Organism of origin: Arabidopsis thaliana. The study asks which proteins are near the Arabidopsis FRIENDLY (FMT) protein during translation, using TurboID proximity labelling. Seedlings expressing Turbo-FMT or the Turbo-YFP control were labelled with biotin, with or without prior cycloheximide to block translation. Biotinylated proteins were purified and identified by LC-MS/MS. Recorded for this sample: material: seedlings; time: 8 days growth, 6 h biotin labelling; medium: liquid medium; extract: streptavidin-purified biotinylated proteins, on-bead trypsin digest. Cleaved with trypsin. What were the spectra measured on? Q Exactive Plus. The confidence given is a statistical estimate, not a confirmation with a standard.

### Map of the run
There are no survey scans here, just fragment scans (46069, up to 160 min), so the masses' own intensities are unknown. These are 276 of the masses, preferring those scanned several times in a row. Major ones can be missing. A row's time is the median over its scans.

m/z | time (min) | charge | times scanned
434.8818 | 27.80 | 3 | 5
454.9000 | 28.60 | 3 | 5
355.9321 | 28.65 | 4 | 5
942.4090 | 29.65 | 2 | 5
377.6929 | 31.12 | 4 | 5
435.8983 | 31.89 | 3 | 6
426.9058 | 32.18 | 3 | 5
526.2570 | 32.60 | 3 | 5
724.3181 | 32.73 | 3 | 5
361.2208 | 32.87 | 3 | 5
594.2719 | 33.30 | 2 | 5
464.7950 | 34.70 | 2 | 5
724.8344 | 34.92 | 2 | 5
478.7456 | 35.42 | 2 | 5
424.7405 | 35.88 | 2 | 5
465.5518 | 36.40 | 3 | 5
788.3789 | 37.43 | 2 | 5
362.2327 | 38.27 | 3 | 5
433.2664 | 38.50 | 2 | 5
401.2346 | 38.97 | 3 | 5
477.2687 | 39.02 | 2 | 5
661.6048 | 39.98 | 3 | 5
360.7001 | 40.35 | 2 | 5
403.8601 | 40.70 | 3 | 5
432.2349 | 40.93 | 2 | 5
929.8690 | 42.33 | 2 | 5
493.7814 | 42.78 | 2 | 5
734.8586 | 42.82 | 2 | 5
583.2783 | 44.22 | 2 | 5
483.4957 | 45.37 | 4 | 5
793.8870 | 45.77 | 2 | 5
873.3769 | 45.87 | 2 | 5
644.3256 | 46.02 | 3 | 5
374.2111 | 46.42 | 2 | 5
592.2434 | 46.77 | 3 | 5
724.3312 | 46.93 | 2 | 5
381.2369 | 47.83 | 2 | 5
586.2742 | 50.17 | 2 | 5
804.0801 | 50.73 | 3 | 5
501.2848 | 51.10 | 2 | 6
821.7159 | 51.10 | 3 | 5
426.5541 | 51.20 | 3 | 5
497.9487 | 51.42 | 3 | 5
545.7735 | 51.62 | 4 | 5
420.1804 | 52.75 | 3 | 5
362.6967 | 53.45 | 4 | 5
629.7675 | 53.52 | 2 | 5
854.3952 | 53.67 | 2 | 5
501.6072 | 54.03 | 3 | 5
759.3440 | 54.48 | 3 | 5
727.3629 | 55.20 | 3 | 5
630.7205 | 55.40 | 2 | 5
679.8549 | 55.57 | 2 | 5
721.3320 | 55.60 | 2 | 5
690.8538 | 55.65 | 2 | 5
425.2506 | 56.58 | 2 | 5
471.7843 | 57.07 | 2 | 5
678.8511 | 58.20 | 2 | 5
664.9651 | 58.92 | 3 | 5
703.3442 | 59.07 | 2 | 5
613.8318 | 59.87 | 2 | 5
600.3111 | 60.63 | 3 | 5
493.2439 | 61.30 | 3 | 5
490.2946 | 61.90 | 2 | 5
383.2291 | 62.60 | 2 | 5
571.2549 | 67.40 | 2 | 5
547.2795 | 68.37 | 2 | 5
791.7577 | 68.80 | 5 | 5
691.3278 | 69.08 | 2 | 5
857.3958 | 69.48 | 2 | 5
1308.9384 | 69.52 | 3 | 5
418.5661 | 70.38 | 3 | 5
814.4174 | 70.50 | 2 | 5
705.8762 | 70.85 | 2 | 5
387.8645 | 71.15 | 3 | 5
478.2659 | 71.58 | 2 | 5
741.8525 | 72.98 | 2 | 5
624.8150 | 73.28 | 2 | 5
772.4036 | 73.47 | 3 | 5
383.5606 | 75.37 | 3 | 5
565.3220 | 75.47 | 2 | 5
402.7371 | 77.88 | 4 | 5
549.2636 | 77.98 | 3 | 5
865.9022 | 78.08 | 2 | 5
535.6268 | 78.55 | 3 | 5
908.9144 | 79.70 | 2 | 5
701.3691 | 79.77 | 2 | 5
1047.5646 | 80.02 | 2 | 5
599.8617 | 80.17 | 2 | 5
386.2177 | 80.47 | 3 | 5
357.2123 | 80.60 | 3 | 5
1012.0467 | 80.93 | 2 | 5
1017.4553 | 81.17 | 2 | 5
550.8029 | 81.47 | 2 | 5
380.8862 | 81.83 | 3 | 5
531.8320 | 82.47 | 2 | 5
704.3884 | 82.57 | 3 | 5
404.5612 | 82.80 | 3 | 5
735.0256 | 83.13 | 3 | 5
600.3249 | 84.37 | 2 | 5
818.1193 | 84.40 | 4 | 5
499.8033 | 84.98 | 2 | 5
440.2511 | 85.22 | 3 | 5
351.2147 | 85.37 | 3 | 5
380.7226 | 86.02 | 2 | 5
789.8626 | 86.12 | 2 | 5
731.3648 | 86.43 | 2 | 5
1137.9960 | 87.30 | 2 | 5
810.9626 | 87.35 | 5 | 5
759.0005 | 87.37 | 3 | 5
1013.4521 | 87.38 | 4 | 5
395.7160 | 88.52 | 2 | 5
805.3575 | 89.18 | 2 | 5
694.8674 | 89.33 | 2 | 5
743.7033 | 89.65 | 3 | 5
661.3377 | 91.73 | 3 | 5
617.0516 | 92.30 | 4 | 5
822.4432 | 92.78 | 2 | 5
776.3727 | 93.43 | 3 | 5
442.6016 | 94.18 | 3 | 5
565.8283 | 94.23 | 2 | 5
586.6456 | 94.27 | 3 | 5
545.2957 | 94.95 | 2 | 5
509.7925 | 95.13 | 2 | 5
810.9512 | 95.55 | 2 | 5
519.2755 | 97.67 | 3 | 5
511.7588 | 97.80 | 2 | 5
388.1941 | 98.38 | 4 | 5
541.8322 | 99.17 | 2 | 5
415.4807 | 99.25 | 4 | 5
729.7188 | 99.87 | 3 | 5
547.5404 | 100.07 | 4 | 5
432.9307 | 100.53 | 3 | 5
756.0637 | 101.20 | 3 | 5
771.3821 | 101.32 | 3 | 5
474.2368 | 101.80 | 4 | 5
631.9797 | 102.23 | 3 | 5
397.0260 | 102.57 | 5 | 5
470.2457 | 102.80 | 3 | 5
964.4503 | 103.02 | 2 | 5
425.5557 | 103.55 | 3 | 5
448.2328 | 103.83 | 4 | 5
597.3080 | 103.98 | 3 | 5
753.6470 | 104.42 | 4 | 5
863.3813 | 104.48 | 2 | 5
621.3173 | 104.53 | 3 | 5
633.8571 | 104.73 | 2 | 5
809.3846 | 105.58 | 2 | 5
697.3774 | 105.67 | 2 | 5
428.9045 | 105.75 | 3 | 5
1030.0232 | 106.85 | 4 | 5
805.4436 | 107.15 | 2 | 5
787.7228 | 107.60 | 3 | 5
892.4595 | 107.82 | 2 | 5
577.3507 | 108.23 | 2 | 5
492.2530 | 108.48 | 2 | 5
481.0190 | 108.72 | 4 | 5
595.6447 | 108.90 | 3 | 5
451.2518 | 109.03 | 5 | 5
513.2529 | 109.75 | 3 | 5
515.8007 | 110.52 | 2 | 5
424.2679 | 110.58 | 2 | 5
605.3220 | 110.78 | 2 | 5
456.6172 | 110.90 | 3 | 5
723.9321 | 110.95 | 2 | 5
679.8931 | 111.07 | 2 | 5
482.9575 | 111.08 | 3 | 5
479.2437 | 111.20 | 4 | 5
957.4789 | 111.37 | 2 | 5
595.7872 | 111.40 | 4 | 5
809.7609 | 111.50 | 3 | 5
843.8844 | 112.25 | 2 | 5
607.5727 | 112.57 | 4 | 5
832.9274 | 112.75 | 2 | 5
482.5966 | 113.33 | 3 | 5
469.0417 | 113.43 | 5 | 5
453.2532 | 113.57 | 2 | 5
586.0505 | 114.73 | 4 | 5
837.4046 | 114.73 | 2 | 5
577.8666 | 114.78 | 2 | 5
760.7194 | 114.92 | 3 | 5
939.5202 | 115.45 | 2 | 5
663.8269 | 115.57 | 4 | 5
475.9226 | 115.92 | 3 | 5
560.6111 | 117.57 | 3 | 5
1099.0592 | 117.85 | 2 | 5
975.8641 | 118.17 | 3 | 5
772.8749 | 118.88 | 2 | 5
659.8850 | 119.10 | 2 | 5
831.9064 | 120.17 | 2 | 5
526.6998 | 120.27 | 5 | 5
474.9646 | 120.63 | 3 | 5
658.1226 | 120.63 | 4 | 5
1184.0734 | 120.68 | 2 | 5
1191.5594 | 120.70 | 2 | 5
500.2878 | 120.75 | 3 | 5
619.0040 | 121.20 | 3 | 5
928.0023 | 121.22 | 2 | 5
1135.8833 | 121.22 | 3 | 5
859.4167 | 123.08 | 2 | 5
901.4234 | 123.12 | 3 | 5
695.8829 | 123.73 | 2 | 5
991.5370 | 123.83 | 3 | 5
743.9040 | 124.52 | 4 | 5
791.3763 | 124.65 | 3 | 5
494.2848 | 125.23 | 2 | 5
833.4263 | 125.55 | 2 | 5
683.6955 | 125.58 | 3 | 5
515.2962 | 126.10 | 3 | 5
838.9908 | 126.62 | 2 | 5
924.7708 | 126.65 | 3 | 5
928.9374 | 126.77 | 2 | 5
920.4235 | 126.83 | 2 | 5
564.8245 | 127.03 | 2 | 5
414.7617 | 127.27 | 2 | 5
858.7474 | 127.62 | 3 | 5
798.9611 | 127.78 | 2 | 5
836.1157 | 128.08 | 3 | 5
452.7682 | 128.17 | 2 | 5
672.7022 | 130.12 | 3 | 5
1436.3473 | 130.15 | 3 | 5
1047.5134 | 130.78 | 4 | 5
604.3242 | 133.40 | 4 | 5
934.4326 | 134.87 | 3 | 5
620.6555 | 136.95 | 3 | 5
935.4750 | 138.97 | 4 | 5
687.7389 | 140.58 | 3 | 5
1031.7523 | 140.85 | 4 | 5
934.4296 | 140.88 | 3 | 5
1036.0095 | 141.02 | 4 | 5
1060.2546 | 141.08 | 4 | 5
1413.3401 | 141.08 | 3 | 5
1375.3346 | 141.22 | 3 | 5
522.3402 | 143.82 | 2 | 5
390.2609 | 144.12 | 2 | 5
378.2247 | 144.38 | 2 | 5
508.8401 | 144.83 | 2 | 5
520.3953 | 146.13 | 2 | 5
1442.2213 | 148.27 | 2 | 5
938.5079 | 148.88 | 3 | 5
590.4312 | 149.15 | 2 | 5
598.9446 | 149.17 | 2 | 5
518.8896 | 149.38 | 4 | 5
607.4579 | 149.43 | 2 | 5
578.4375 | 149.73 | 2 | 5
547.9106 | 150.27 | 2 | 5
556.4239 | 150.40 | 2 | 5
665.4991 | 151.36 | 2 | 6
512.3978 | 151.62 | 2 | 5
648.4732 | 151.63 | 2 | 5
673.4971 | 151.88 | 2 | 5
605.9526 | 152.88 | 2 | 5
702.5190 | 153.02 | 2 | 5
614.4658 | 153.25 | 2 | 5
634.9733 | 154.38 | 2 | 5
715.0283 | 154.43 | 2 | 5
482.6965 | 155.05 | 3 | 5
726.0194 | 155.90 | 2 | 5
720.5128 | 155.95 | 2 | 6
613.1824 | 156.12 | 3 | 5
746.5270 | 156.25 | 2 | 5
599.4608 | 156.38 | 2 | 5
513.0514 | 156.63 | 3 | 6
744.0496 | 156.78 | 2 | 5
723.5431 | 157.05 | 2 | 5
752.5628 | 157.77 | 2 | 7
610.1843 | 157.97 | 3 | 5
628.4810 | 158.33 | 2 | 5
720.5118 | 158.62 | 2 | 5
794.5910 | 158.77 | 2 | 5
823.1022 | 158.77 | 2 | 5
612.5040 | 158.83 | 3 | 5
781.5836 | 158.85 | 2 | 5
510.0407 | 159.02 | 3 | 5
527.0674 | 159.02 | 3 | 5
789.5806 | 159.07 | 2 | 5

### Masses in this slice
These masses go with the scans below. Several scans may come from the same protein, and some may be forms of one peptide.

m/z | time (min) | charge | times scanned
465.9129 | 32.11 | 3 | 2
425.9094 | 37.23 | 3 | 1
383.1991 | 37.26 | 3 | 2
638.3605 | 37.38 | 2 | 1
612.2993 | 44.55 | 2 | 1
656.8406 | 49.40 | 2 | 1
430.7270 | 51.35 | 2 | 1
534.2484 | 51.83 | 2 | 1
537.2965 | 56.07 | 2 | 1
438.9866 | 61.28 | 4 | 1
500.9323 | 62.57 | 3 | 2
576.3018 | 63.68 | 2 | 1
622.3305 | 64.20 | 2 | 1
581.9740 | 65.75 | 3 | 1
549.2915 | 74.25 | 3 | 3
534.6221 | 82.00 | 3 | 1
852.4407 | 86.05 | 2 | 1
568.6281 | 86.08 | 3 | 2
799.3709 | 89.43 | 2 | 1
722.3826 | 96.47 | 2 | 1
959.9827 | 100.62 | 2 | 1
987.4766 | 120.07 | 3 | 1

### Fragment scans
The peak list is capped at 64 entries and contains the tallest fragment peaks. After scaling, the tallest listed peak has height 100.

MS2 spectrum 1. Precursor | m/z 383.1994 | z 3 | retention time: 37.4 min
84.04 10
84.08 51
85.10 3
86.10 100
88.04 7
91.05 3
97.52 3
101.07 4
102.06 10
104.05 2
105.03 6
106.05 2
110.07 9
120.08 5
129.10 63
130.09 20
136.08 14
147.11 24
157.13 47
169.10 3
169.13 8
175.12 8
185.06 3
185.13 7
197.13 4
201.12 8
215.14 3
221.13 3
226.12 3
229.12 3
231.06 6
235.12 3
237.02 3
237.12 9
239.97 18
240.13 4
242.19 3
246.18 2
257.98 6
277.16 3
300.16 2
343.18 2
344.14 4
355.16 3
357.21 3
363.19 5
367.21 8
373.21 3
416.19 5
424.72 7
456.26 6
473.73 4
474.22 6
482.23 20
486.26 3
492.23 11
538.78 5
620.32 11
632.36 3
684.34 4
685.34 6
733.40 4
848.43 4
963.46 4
Sequences that fit:
* AIDDLKESEK - fairly confident
* ALDDLKESEK - doubtful
From: Putative WEB family protein At1g65010, chloroplastic (At1g65010, F4I8B9) (or a close relative)
Marked peaks under the best match: {"immonium L/I": 86.10, "y1-H2O": 129.10, "immonium K-NH3": 84.08, "a2": 157.13, "y1": 147.11, "y1-NH3": 130.09, "y8(2+)": 482.23, "y4": 492.23, "y5": 620.32, "immonium E-H2O": 84.04, "immonium E": 102.06, "internal ID-CO": 201.12, "y6(2+)": 367.21, "immonium D": 88.04, "y7(2+)": 424.72, "b2": 185.13, "internal DD": 231.06, "y4-H2O": 474.22, "y3": 363.19, "y9(2+)": 538.78, "y7": 848.43, "y6": 733.40, "internal IDD": 344.14, "y8": 963.46, "internal LK": 242.19, "internal DLK": 357.21, "internal DLKE": 486.26, "internal ID": 229.12, "b3": 300.16}

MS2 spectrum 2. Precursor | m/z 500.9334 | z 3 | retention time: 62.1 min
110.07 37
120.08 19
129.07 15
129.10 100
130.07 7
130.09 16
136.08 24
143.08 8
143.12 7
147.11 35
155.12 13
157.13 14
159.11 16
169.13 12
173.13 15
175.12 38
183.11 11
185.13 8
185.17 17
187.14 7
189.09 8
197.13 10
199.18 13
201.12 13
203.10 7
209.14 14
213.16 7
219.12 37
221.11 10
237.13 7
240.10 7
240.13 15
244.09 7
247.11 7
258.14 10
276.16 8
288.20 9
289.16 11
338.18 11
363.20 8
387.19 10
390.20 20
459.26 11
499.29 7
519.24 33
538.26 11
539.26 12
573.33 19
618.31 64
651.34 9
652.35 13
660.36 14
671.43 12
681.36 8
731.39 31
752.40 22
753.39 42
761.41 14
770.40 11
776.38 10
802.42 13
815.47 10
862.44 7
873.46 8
Sequences that fit:
* EKELQAAIVENEK - confident
From: Putative WEB family protein At1g65010, chloroplastic (At1g65010, F4I8B9)
Marked peaks: {"y1-H2O": 129.10, "y5": 618.31, "y1": 147.11, "y4": 519.24, "y6": 731.39, "b7-H2O": 752.40, "y3": 390.20, "y1-NH3": 130.09, "b2-H2O": 240.13, "y7": 802.42, "b7": 770.40, "b2": 258.14, "b3": 387.19, "y2": 276.16, "b6-H2O": 681.36, "y8": 873.46, "internal KELQ": 499.29}
Further peaks fit a co-eluting peptide: RKPSASITSPLSTR/3 at m/z 500.95, with y1 175.12, y3 363.20, y5 573.33, y6 660.36, y7 761.41

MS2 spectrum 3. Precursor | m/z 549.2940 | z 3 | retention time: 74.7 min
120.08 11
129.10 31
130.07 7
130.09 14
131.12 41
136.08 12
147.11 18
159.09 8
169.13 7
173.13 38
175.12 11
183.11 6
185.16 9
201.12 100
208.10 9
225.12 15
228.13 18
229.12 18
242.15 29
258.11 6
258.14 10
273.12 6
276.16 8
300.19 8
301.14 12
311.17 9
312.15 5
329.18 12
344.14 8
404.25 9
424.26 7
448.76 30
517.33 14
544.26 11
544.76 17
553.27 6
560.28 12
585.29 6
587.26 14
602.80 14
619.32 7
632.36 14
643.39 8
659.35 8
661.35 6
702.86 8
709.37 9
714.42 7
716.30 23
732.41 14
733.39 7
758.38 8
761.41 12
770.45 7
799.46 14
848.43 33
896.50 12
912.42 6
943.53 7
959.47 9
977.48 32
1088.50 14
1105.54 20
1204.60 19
Sequences that fit:
* LQSIVQESEDLKEK - confident
From: Putative WEB family protein At1g65010, chloroplastic (At1g65010, F4I8B9)
Marked peaks: {"internal SI": 201.12, "internal SI-CO": 173.13, "y7": 848.43, "y8": 977.48, "y1-H2O": 129.10, "b2": 242.15, "y9": 1105.54, "y10": 1204.60, "internal DL": 229.12, "internal VQ": 228.13, "y1": 147.11, "y9-NH3(2+)": 544.76, "b2-NH3": 225.12, "y4": 517.33, "y1-NH3": 130.09, "y10(2+)": 602.80, "y5": 632.36, "y9-NH3": 1088.50, "y6": 761.41, "b3": 329.18, "y9-H2O(2+)": 544.26, "y2-H2O": 258.14, "b3-H2O": 311.17, "y3": 404.25, "y8-H2O": 959.47, "y12(2+)": 702.86, "y11(2+)": 659.35, "y13-NH3(2+)": 758.38, "internal SIV": 300.19, "y2": 276.16, "b4-H2O": 424.26, "y9(2+)": 553.27, "internal SI-H2O": 183.11, "internal QE": 258.11, "b3-NH3": 312.15}

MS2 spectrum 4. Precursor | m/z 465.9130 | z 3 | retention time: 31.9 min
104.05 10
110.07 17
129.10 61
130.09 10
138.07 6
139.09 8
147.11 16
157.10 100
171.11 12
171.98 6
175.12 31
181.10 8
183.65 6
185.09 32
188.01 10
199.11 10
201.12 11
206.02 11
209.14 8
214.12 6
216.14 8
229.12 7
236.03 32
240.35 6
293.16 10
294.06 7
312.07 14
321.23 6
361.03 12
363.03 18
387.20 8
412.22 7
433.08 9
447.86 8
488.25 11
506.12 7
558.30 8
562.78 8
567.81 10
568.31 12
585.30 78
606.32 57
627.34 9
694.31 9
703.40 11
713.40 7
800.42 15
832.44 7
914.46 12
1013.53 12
Sequences that fit:
* SPPTVNSKPTPDR - confident
From: Putative WEB family protein At1g65010, chloroplastic (At1g65010, F4I8B9)
Marked peaks: {"a2": 157.10, "y5": 585.30, "y11(2+)": 606.32, "b2": 185.09, "y1": 175.12, "y7": 800.42, "y9": 1013.53, "internal PT-CO": 171.11, "y8": 914.46, "y4": 488.25, "internal TV": 201.12, "internal PT": 199.11, "y5(2+)": 293.16, "internal PTVNSK": 627.34, "internal SK": 216.14, "y3": 387.20, "internal PT-H2O": 181.10, "internal PTVN": 412.22, "y6": 713.40, "internal VN": 214.12}

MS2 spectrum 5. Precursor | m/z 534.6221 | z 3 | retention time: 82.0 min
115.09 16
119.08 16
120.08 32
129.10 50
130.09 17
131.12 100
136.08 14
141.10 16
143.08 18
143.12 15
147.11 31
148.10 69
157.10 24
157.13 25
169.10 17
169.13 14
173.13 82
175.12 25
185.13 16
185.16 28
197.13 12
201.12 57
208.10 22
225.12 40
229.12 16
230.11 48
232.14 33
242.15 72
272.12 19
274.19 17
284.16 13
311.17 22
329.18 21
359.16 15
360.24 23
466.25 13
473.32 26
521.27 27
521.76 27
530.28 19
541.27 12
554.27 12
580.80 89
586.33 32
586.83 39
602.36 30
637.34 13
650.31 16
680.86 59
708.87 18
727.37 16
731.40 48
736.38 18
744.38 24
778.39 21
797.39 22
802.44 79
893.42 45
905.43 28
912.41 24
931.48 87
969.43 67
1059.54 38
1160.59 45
Sequences that fit:
* LQSITQEAEELKGR - confident
From: Putative WEB family protein At1g65010, chloroplastic (At1g65010, F4I8B9)
Marked peaks: {"y10(2+)": 580.80, "y8": 931.48, "internal SI-CO": 173.13, "y7": 802.44, "b2": 242.15, "y12(2+)": 680.86, "internal SI": 201.12, "y6": 731.40, "internal TQ": 230.11, "y10": 1160.59, "b2-NH3": 225.12, "y9": 1059.54, "y2": 232.14, "y5": 602.36, "y9-NH3(2+)": 521.76, "y9-H2O(2+)": 521.27, "y4": 473.32, "y1": 175.12, "y3": 360.24, "b3-H2O": 311.17, "b3": 329.18, "y9(2+)": 530.28, "y13-NH3(2+)": 736.38, "internal TQE": 359.16, "y11(2+)": 637.34, "y8(2+)": 466.25}

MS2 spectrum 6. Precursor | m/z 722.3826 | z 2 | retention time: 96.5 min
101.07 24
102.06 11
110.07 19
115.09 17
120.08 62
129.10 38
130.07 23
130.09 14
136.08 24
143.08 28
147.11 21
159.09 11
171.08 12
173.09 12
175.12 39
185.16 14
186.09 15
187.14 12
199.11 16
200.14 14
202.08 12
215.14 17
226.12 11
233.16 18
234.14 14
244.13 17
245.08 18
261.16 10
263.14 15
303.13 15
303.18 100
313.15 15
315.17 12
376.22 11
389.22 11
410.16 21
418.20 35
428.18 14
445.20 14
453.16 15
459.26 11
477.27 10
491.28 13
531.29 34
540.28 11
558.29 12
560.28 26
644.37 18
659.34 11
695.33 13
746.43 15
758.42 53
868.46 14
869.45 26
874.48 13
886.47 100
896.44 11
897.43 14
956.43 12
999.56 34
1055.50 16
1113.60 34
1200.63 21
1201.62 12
Sequences that fit:
* AATSNIQNLLDQR - confident
From: Putative WEB family protein At1g65010, chloroplastic (At1g65010, F4I8B9)
Marked peaks: {"y2": 303.18, "y7": 886.47, "y6": 758.42, "y1": 175.12, "y3": 418.20, "y4": 531.29, "y8": 999.56, "y9": 1113.60, "b2": 143.08, "y7-NH3": 869.45, "immonium Q": 101.07, "y10": 1200.63, "y5": 644.37, "b3": 244.13, "a2": 115.09, "internal TSN": 303.13, "b4-H2O": 313.15, "b5-NH3": 428.18, "b5": 445.20, "y7-H2O": 868.46, "y8-H2O(2+)": 491.28, "b6": 558.29, "internal SNI": 315.17, "internal SN": 202.08, "internal AT": 173.09, "b6-H2O": 540.28, "b3-H2O": 226.12, "b9-NH3": 896.44}

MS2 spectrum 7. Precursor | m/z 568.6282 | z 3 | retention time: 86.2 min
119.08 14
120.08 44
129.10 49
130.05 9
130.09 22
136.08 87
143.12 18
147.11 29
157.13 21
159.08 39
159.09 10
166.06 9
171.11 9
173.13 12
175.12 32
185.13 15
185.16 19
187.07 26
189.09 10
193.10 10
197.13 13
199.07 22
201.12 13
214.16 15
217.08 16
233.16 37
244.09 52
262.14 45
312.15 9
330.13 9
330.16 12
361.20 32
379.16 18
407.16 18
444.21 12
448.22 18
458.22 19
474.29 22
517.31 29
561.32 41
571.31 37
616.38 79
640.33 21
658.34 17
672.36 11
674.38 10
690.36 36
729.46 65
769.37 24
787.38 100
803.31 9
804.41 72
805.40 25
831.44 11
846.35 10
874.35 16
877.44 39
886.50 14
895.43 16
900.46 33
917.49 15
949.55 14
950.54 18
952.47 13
Sequences that fit:
* KAEELSELNESLVDK - confident
From: Putative WEB family protein At1g65010, chloroplastic (At1g65010, F4I8B9)
Marked peaks: {"b7": 787.38, "y7": 804.41, "y1-H2O": 129.10, "y2": 262.14, "y5": 561.32, "b5": 571.31, "y6": 690.36, "b8": 900.46, "y3": 361.20, "y1": 147.11, "b7-H2O": 769.37, "y1-NH3": 130.09, "y4": 474.29, "b6-H2O": 640.33, "b4": 458.22, "b6": 658.34, "y8": 917.49, "internal ELS": 330.16, "internal SELN": 444.21, "y6-H2O": 672.36, "internal AEE": 330.13, "b3-NH3": 312.15}

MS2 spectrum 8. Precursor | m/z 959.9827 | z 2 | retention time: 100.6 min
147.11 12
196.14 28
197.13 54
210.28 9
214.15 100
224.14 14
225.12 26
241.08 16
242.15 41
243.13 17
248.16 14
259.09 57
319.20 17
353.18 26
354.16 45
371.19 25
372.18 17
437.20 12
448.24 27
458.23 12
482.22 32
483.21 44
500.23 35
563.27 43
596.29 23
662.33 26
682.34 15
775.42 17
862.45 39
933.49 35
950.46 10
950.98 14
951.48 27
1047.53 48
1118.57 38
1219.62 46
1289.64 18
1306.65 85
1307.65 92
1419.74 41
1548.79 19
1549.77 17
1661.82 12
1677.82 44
Sequences that fit:
* QIEELSTANASLVDEATK - confident
From: Putative WEB family protein At1g65010, chloroplastic (At1g65010, F4I8B9)
Marked peaks: {"a2": 214.15, "y13 iso1": 1307.65, "y13": 1306.65, "internal EE": 259.09, "y10": 1047.53, "y12": 1219.62, "b3-NH3": 354.16, "b4-NH3": 483.21, "y16": 1677.82, "y5": 563.27, "b2": 242.15, "y14": 1419.74, "y8": 862.45, "y11": 1118.57, "b4": 500.23, "y9": 933.49, "b4-H2O": 482.22, "p-NH3(2+)": 951.48, "y4": 448.24, "b3-H2O": 353.18, "b2-NH3": 225.12, "y6": 662.33, "b3": 371.19, "b5-NH3": 596.29, "y15": 1548.79, "y7": 775.42, "internal IEE": 372.18, "internal IE": 243.13, "y3": 319.20, "internal EE-H2O": 241.08, "b6-H2O": 682.34, "y2": 248.16, "p-H2O(2+)": 950.98, "b2-H2O": 224.14, "y1": 147.11}

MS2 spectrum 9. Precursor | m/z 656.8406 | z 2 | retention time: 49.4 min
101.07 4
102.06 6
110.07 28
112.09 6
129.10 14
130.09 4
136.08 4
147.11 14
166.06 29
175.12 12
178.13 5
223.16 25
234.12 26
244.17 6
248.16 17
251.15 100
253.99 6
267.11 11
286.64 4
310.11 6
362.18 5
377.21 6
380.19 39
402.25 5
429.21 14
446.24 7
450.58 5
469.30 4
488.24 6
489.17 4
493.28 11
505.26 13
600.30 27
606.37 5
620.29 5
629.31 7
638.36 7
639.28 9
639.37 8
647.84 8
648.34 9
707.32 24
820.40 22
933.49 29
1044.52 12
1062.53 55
Sequences that fit:
* LHEILSDQETK - confident
From: Putative WEB family protein At1g65010, chloroplastic (At1g65010, F4I8B9)
Marked peaks: {"b2": 251.15, "y9": 1062.53, "b3": 380.19, "y8": 933.49, "immonium H": 110.07, "y10(2+)": 600.30, "a2": 223.16, "y6": 707.32, "y7": 820.40, "y2": 248.16, "y1-H2O": 129.10, "y1": 147.11, "y4": 505.26, "y9-H2O": 1044.52, "b4": 493.28, "internal HE": 267.11, "p-H2O(2+) iso1": 648.34, "p-H2O(2+)": 647.84, "y3": 377.21, "y4-NH3": 488.24, "immonium E": 102.06, "b5": 606.37, "b3-H2O": 362.18, "y5": 620.29, "immonium Q": 101.07, "y1-NH3": 130.09}

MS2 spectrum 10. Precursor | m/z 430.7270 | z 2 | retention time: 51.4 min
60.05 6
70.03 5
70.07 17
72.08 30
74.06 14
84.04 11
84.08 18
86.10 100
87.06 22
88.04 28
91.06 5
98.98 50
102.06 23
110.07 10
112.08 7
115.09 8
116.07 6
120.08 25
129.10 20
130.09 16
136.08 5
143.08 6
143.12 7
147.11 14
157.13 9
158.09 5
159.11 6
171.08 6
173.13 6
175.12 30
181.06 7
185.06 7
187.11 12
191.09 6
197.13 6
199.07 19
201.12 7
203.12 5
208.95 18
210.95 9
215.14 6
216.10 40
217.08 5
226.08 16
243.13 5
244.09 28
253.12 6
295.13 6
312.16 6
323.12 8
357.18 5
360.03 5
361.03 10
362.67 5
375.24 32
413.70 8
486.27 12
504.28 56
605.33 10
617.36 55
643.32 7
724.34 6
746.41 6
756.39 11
Sequences that fit:
* NELESIR - fairly confident
* DQIETVR - doubtful
From: Putative WEB family protein At1g65010, chloroplastic (At1g65010, F4I8B9)
Marked peaks under the best match: {"immonium L/I": 86.10, "y4": 504.28, "y5": 617.36, "a2": 216.10, "y3": 375.24, "y1": 175.12, "b2": 244.09, "immonium E": 102.06, "a1": 87.06, "internal ES-H2O": 199.07, "b2-H2O": 226.08, "y4-H2O": 486.27, "immonium E-H2O": 84.04, "internal SI": 201.12, "y6": 746.41, "internal SI-CO": 173.13, "internal EL-CO": 215.14, "immonium S": 60.05, "b3": 357.18, "internal ES": 217.08, "y1-NH3": 158.09, "internal EL": 243.13}

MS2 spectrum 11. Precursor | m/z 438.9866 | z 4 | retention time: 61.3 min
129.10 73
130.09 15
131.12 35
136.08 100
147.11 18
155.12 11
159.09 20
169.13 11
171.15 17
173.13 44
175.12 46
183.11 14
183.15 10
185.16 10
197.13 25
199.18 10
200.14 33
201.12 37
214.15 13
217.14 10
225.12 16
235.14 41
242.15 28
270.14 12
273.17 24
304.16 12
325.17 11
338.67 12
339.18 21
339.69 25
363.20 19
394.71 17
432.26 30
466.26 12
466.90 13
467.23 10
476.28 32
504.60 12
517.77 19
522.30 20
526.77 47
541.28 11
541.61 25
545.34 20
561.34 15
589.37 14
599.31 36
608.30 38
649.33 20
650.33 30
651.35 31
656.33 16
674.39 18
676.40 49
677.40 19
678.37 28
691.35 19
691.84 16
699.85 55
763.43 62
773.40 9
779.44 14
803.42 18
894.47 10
Sequences that fit:
* LQISNHEKEELKER - confident
From: Putative WEB family protein At1g65010, chloroplastic (At1g65010, F4I8B9)
Marked peaks: {"y11(2+)": 699.85, "y1": 175.12, "y9(2+)": 599.31, "y3": 432.26, "b2": 242.15, "y4(2+)": 273.17, "y4": 545.34, "y11-NH3(2+)": 691.35, "y5": 674.39, "y6": 803.42, "b2-NH3": 225.12, "y10(2+)": 656.33, "y11(3+)": 466.90, "a2": 214.15, "b6-NH3(2+)": 338.67, "y2": 304.16, "y12(3+)": 504.60, "y7(2+)": 466.26}
Further peaks fit a co-eluting peptide: ISSLLTSR/2 at m/z 438.76, with b2 201.12, y3 363.20, y4 476.28, y5 589.37, y6 676.40, y7 763.43

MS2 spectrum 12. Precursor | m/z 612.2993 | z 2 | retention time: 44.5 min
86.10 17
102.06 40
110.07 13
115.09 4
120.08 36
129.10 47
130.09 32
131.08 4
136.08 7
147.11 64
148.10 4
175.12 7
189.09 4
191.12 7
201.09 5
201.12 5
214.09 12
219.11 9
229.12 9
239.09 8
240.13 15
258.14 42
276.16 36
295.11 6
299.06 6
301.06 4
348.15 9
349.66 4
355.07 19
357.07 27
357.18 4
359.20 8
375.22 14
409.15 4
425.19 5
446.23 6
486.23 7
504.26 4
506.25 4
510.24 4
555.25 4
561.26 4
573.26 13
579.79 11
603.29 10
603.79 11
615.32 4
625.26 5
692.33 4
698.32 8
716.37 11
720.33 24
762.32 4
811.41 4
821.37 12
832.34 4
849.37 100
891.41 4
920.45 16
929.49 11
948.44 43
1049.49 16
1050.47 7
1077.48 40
Sequences that fit:
* RAEESFEVEK - confident
From: Putative WEB family protein At1g65010, chloroplastic (At1g65010, F4I8B9)
Marked peaks: {"b7": 849.37, "y1": 147.11, "y1-H2O": 129.10, "b8": 948.44, "y2-H2O": 258.14, "immonium E": 102.06, "b9": 1077.48, "y2": 276.16, "immonium F": 120.08, "y1-NH3": 130.09, "b6": 720.33, "y9-H2O": 1049.49, "a8": 920.45, "y3": 375.22, "b5": 573.26, "a7": 821.37, "p-NH3(2+)": 603.79, "p-H2O(2+)": 603.29, "internal EV": 229.12, "b4": 486.23, "internal AE": 201.09, "b7(2+)": 425.19, "internal EV-CO": 201.12, "a6": 692.33, "y4": 504.26, "b3": 357.18, "b5-H2O": 555.25}

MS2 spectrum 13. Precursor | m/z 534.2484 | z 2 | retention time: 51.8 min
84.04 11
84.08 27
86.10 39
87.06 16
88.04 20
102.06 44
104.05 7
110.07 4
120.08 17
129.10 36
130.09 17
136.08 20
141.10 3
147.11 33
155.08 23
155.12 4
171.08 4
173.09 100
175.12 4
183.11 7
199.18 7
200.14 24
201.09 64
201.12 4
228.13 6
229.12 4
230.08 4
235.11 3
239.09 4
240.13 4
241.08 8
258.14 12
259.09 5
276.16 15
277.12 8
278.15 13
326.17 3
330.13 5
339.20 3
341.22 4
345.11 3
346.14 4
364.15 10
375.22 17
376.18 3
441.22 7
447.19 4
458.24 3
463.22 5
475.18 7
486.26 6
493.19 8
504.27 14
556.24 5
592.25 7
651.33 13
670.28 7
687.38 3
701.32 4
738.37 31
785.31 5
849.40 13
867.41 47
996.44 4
Against scan 12, the neutral mass is about 156.10 Da lighter. The peaks in common include that scan's y1, y2, y3 and y4. Moved by the same mass: that scan's b3 to 201.09 (b2 here), b4 to 330.13 (b3 here).
Sequences that fit:
* AEESFEVEK - confident
From: Putative WEB family protein At1g65010, chloroplastic (At1g65010, F4I8B9)
Marked peaks: {"a2": 173.09, "b2": 201.09, "y7": 867.41, "immonium E": 102.06, "y1-H2O": 129.10, "y1": 147.11, "y6": 738.37, "immonium K-NH3": 84.08, "immonium F": 120.08, "y1-NH3": 130.09, "y3": 375.22, "y2": 276.16, "y4": 504.27, "y7-H2O": 849.40, "y5": 651.33, "y2-H2O": 258.14, "immonium E-H2O": 84.04, "internal ESF": 364.15, "internal EESF": 493.19, "internal FE": 277.12, "internal EE-H2O": 241.08, "y4-H2O": 486.26, "internal SFEV": 463.22, "internal EE": 259.09, "b3": 330.13, "internal ESF-H2O": 346.14, "internal EV": 229.12, "y8": 996.44, "internal EV-CO": 201.12, "internal FEV": 376.18, "internal SF": 235.11, "y5(2+)": 326.17}

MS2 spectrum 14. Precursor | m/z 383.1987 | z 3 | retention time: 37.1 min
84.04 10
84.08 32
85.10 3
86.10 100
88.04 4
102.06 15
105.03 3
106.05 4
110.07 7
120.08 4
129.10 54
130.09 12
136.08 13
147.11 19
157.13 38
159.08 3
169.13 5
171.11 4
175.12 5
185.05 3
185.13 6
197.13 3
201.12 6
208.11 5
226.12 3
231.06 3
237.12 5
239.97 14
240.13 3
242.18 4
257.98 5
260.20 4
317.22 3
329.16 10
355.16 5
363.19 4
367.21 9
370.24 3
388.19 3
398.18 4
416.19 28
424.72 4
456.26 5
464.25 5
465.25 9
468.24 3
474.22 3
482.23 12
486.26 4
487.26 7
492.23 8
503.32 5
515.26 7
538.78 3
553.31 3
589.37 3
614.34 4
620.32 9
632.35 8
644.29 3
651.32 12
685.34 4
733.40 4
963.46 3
The same precursor as scan 1 and at about the same time. Recurring here: that scan's y4, y5, y6, y6(2+), y7(2+), y8, y8(2+) and y9(2+).
Sequences that fit:
* AIDDLKESEK - fairly confident
* ALDDLKESEK - doubtful
From: Putative WEB family protein At1g65010, chloroplastic (At1g65010, F4I8B9) (or a close relative)
Marked peaks under the best match: {"immonium L/I": 86.10, "y1-H2O": 129.10, "a2": 157.13, "immonium K-NH3": 84.08, "y1": 147.11, "immonium E": 102.06, "y8(2+)": 482.23, "y1-NH3": 130.09, "immonium E-H2O": 84.04, "y5": 620.32, "y6(2+)": 367.21, "y4": 492.23, "b2": 185.13, "y7(2+)": 424.72, "y6": 733.40, "y3": 363.19, "internal DLKE": 486.26, "immonium D": 88.04, "y4-H2O": 474.22, "y8": 963.46, "y9(2+)": 538.78}

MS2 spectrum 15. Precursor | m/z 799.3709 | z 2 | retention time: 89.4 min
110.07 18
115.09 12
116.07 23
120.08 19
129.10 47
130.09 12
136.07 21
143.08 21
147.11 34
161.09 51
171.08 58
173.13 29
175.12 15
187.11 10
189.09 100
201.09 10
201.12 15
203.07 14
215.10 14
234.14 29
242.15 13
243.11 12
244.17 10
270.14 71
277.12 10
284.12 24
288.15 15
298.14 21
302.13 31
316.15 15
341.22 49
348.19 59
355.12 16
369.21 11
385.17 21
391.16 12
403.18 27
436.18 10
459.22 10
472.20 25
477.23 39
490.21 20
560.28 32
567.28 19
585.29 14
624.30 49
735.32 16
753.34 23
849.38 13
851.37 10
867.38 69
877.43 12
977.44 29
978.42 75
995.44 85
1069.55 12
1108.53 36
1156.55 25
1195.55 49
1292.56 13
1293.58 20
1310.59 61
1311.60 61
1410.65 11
Sequences that fit:
* STVDSIQNEFENSK - confident
From: Putative WEB family protein At1g65010, chloroplastic (At1g65010, F4I8B9)
Marked peaks: {"b2": 189.09, "y8": 995.44, "y8-NH3": 978.42, "b3-H2O": 270.14, "y7": 867.38, "y11 iso1": 1311.60, "y11": 1310.59, "y3": 348.19, "b2-H2O": 171.08, "a2": 161.09, "y5": 624.30, "y10": 1195.55, "y1-H2O": 129.10, "y4": 477.23, "y9": 1108.53, "y1": 147.11, "internal VDS": 302.13, "internal TV-CO": 173.13, "y8-H2O": 977.44, "y2": 234.14, "b4": 403.18, "b5-H2O": 472.20, "internal VDS-H2O": 284.12, "y6": 753.34, "b4-H2O": 385.17, "internal TVD-H2O": 298.14, "b5": 490.21, "immonium F": 120.08, "internal TV": 201.12, "b3": 288.15, "internal TVD": 316.15, "internal VD": 215.10, "internal DS": 203.07, "b6-H2O": 585.29, "y11-H2O": 1292.56, "y7-H2O": 849.38, "internal IQ": 242.15, "y1-NH3": 130.09, "internal QN": 243.11, "y4-H2O": 459.22, "internal VD-CO": 187.11, "internal EF": 277.12}

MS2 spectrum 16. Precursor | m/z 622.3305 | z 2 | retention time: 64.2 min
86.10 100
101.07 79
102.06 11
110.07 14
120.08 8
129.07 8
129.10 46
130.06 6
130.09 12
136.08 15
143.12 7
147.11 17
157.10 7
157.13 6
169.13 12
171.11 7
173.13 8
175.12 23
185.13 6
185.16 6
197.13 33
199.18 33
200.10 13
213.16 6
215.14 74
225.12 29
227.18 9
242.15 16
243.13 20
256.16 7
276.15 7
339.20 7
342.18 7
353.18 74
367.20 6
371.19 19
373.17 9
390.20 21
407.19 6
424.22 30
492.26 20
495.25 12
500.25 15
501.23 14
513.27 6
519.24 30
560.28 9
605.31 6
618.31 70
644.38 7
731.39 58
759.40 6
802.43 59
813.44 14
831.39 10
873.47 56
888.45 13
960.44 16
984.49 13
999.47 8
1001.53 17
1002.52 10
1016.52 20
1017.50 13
Compared with scan 2, the neutral mass is about 257.13 Da lighter. Shared peaks include that scan's y1, y2, y3, y4, y5, y6, y7 and y8. Shifted by that mass: scan 2's b7 to 513.27 (b5 here).
Sequences that fit:
* ELQAAIVENEK - confident
From: Putative WEB family protein At1g65010, chloroplastic (At1g65010, F4I8B9)
Marked peaks: {"immonium L/I": 86.10, "immonium Q": 101.07, "a2": 215.14, "b3-H2O": 353.18, "y5": 618.31, "y7": 802.43, "y6": 731.39, "y8": 873.47, "y1-H2O": 129.10, "y4": 519.24, "b4-H2O": 424.22, "b2-H2O": 225.12, "y3": 390.20, "y9-H2O(2+)": 492.26, "b2": 243.13, "b3": 371.19, "y1": 147.11, "y9": 1001.53, "internal LQ": 242.15, "y4-H2O": 501.23, "internal QA": 200.10, "y9-NH3": 984.49, "y1-NH3": 130.09, "b5-H2O": 495.25, "a1": 102.06, "y3-NH3": 373.17, "internal AAI": 256.16, "y2": 276.15, "internal AI-CO": 157.13, "internal IV-CO": 185.16, "b5": 513.27, "internal AI": 185.13, "internal IV": 213.16}

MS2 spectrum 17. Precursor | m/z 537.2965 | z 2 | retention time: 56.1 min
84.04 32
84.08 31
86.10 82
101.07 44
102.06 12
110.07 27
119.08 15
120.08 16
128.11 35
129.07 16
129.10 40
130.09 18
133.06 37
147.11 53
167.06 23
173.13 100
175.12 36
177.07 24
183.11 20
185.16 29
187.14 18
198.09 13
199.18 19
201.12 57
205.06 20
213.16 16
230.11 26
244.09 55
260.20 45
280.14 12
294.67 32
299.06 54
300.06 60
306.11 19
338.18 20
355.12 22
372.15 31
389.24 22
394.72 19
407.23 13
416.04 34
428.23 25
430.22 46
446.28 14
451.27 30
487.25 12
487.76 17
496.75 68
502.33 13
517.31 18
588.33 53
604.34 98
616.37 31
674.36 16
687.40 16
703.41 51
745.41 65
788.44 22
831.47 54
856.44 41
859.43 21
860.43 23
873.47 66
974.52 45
Sequences that fit:
* VTQENLELK - confident
From: Putative WEB family protein At1g65010, chloroplastic (At1g65010, F4I8B9)
Marked peaks: {"a2": 173.13, "immonium L/I": 86.10, "y7": 873.47, "y6": 745.41, "b2": 201.12, "y1": 147.11, "y2": 260.20, "y8": 974.52, "immonium Q": 101.07, "y7-NH3": 856.44, "y1-H2O": 129.10, "immonium E-H2O": 84.04, "immonium K-NH3": 84.08, "internal QEN": 372.15, "y5": 616.37, "y7-H2O(2+)": 428.23, "y3": 389.24, "b2-H2O": 183.11, "y1-NH3": 130.09, "y8(2+)": 487.76, "y4": 502.33, "immonium E": 102.06}

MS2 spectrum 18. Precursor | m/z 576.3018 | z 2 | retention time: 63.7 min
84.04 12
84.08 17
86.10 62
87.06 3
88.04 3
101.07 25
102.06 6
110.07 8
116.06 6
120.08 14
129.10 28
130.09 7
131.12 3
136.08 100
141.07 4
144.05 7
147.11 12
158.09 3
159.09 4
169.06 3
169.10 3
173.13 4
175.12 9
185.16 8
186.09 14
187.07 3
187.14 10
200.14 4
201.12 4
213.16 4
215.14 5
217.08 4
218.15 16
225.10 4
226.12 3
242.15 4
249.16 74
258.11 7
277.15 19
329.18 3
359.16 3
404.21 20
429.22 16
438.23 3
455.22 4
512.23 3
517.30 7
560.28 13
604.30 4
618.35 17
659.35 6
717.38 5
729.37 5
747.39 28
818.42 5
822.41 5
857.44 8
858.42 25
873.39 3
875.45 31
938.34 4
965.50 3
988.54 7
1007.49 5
Sequences that fit:
* YLQETLGEAK - confident
From: Putative WEB family protein At1g65010, chloroplastic (At1g65010, F4I8B9) (or a close relative)
Marked peaks: {"immonium Y": 136.08, "a2": 249.16, "immonium L/I": 86.10, "y8": 875.45, "y1-H2O": 129.10, "y7": 747.39, "immonium Q": 101.07, "y8-NH3": 858.42, "y4": 404.21, "b2": 277.15, "y6": 618.35, "immonium K-NH3": 84.08, "y8-H2O(2+)": 429.22, "y2": 218.15, "y1": 147.11, "immonium E-H2O": 84.04, "internal TL-CO": 187.14, "y8-H2O": 857.44, "y1-NH3": 130.09, "y5": 517.30, "internal QE": 258.11, "y9": 988.54, "immonium E": 102.06, "y7-H2O": 729.37, "internal TL": 215.14, "y2-NH3": 201.12, "y2-H2O": 200.14, "internal LQ": 242.15, "internal GE-H2O": 169.06, "y8(2+)": 438.23, "internal GE": 187.07, "internal QET": 359.16, "y3-H2O": 329.18}

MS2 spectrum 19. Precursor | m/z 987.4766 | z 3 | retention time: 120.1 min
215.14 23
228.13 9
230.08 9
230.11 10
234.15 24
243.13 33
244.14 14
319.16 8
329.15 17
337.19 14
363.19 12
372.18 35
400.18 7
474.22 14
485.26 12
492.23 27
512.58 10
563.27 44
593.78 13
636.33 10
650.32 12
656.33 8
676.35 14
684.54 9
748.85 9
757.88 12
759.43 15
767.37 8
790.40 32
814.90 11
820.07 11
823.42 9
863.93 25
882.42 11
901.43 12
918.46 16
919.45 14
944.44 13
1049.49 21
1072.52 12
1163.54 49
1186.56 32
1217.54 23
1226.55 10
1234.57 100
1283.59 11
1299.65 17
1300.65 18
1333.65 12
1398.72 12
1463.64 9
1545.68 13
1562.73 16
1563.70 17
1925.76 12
Sequences that fit:
* IEELSKENENLVDNVANMQNIAEESK - confident
From: Putative WEB family protein At1g65010, chloroplastic (At1g65010, F4I8B9)
Marked peaks: {"y11": 1234.57, "y10": 1163.54, "y5": 563.27, "b3": 372.18, "b2": 243.13, "y7": 790.40, "b10": 1186.56, "y4": 492.23, "b15(2+)": 863.93, "y2": 234.15, "a2": 215.14, "y11-NH3": 1217.54, "y9": 1049.49, "b11 iso1": 1300.65, "internal VDN": 329.15, "b11": 1299.65, "y8": 918.46, "y14": 1562.73, "y4-H2O": 474.22, "y6": 676.35, "b10(2+)": 593.78, "y14-NH3": 1545.68, "y12": 1333.65, "y8-NH3": 901.43, "y3": 363.19, "b9": 1072.52, "b4": 485.26, "b12": 1398.72, "b11(2+)": 650.32, "internal DN": 230.08, "internal NL": 228.13, "b13-NH3(2+)": 748.85}

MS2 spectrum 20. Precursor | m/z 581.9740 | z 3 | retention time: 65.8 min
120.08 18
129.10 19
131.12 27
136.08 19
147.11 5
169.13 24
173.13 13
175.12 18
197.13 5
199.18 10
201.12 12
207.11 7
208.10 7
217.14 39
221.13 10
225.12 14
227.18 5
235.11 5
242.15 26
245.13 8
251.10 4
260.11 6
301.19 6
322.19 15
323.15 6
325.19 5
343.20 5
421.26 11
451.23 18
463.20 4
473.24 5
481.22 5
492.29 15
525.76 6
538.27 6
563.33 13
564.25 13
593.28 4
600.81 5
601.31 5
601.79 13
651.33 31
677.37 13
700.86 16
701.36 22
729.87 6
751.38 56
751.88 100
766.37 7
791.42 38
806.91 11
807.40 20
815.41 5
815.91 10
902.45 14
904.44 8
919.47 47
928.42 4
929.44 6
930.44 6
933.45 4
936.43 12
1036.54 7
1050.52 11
Sequences that fit:
* LQTVVQENEELRER isolated at M+1 - confident
From: Putative WEB family protein At1g65010, chloroplastic (At1g65010, F4I8B9)
Marked peaks: {"y12(2+) iso1": 751.88, "y12(2+)": 751.38, "y10(2+)": 651.33, "b2": 242.15, "y11(2+) iso1": 701.36, "y13-NH3(2+) iso1": 807.40, "y1": 175.12, "y11(2+)": 700.86, "b2-NH3": 225.12, "y9(2+)": 601.79, "y13-NH3(2+)": 806.91, "y13(2+) iso1": 815.91, "b3": 343.20, "y13(2+)": 815.41, "b3-H2O": 325.19, "y7(2+)": 473.24, "y9-NH3(2+)": 593.28}

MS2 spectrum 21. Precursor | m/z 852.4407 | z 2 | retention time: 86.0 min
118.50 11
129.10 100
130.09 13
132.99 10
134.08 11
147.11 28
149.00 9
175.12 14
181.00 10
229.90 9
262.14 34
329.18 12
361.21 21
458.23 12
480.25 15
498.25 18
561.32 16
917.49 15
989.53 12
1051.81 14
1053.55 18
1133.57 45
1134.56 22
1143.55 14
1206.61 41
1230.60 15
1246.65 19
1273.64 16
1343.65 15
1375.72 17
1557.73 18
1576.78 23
The same neutral mass as scan 7, at another charge and at about the same time. Shared peaks include scan 7's b4, y1, y2, y3, y5 and y8.
Sequences that fit:
* KAEELSELNESLVDK - confident
From: Putative WEB family protein At1g65010, chloroplastic (At1g65010, F4I8B9)
Marked peaks: {"y1-H2O": 129.10, "y10": 1133.57, "y2": 262.14, "y1": 147.11, "y3": 361.21, "y11": 1246.65, "y12": 1375.72, "y5": 561.32, "y8": 917.49, "b11": 1230.60, "b12": 1343.65, "b10": 1143.55, "y1-NH3": 130.09, "b3": 329.18, "b4": 458.23}

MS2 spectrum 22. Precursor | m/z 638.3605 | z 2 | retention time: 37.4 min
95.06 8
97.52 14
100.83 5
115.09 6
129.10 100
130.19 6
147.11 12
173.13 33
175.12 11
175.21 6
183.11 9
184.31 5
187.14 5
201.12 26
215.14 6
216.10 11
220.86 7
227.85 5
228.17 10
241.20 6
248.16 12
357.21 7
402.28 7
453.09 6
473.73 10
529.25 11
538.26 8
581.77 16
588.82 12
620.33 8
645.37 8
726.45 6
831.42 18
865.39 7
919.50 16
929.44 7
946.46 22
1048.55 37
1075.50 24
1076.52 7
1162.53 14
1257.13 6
Sequences that fit:
* VKESLVDKETK - confident
From: Putative WEB family protein At1g65010, chloroplastic (At1g65010, F4I8B9) (or a close relative)
Marked peaks: {"y1-H2O": 129.10, "y9": 1048.55, "y8": 919.50, "y10(2+)": 588.82, "y1": 147.11, "y2": 248.16, "b2": 228.17, "y5": 620.33, "b3": 357.21}
Further peaks fit a co-eluting peptide: LSEDGENDKLR/2 at m/z 638.31, with y1 175.12, b2 201.12, y5 645.37, y8 946.46, y9 1075.50, y10 1162.53

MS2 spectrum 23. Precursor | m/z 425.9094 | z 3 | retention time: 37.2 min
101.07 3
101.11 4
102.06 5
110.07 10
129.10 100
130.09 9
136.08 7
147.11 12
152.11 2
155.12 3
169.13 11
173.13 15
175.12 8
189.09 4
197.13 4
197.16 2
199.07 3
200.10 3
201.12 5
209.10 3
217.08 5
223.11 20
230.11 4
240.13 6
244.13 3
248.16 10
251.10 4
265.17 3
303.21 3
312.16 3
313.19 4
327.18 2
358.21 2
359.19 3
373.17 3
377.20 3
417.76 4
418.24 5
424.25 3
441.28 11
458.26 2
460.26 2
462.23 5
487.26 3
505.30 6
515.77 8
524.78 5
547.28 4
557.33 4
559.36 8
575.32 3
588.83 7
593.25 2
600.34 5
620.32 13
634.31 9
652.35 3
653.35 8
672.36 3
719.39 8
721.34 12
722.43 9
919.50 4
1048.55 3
The same neutral mass as scan 22, at another charge and at about the same time. Shared peaks include that scan's y1, y2, y5, y8, y9 and y10(2+).
Sequences that fit:
* VKESLVDKETK - confident
From: Putative WEB family protein At1g65010, chloroplastic (At1g65010, F4I8B9) (or a close relative)
Marked peaks: {"y1-H2O": 129.10, "y5": 620.32, "y1": 147.11, "y2": 248.16, "y1-NH3": 130.09, "y9-H2O(2+)": 515.77, "y6": 719.39, "y10(2+)": 588.83, "y4": 505.30, "y9(2+)": 524.78, "immonium E": 102.06, "y8": 919.50, "b5": 557.33, "immonium K": 101.11, "internal DKE": 373.17, "y3-H2O": 359.19, "y9": 1048.55, "y3": 377.20, "y8(2+)": 460.26, "internal KESL": 458.26}
Further peaks fit a co-eluting peptide: KLQALSSEDRK/3 at m/z 425.57, with y2 303.21, y3 418.24, b4 441.28, y4 547.28, y5 634.31, y6 721.34

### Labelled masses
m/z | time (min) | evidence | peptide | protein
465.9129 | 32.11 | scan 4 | SPPTVNSKPTPDR | At1g65010
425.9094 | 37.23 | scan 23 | VKESLVDKETK | At1g65010 (or a close relative)
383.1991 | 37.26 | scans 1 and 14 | AIDDLKESEK | At1g65010 (or a close relative)
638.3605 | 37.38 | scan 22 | VKESLVDKETK | At1g65010 (or a close relative)
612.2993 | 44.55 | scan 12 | RAEESFEVEK | At1g65010
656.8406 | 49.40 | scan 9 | LHEILSDQETK | At1g65010
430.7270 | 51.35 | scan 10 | NELESIR | At1g65010
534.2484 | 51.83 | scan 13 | AEESFEVEK | At1g65010
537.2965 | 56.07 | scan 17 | VTQENLELK | At1g65010
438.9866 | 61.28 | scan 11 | LQISNHEKEELKER | At1g65010
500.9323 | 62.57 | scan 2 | EKELQAAIVENEK | At1g65010
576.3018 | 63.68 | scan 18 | YLQETLGEAK | At1g65010 (or a close relative)
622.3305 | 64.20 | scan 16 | ELQAAIVENEK | At1g65010
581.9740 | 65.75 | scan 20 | LQTVVQENEELRER isolated at M+1 | At1g65010
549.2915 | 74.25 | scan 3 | LQSIVQESEDLKEK | At1g65010
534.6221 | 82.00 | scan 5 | LQSITQEAEELKGR | At1g65010
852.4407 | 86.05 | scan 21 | KAEELSELNESLVDK | At1g65010
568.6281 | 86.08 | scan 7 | KAEELSELNESLVDK | At1g65010
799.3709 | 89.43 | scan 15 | STVDSIQNEFENSK | At1g65010
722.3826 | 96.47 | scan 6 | AATSNIQNLLDQR | At1g65010
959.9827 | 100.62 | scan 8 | QIEELSTANASLVDEATK | At1g65010
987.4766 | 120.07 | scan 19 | IEELSKENENLVDNVANMQNIAEESK | At1g65010

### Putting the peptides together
- Scans 1, 2, 3, 4, 5, 6, 7, 8, 9, 10, 11, 12, 13, 14, 15, 16, 17, 18, 19, 20, 21, 22 and 23: 20 peptides of Putative WEB family protein At1g65010, chloroplastic (At1g65010, F4I8B9). These scans cover residues 50-62, 111-120, 138-147, 170-176, 423-435, 521-534, 599-608, 652-676, 683-714, 798-823, 873-887, 891-904, 918-942, 1040-1052 and 1122-1130 of its 1345 residues. 3 of the peptides could also come from a close relative.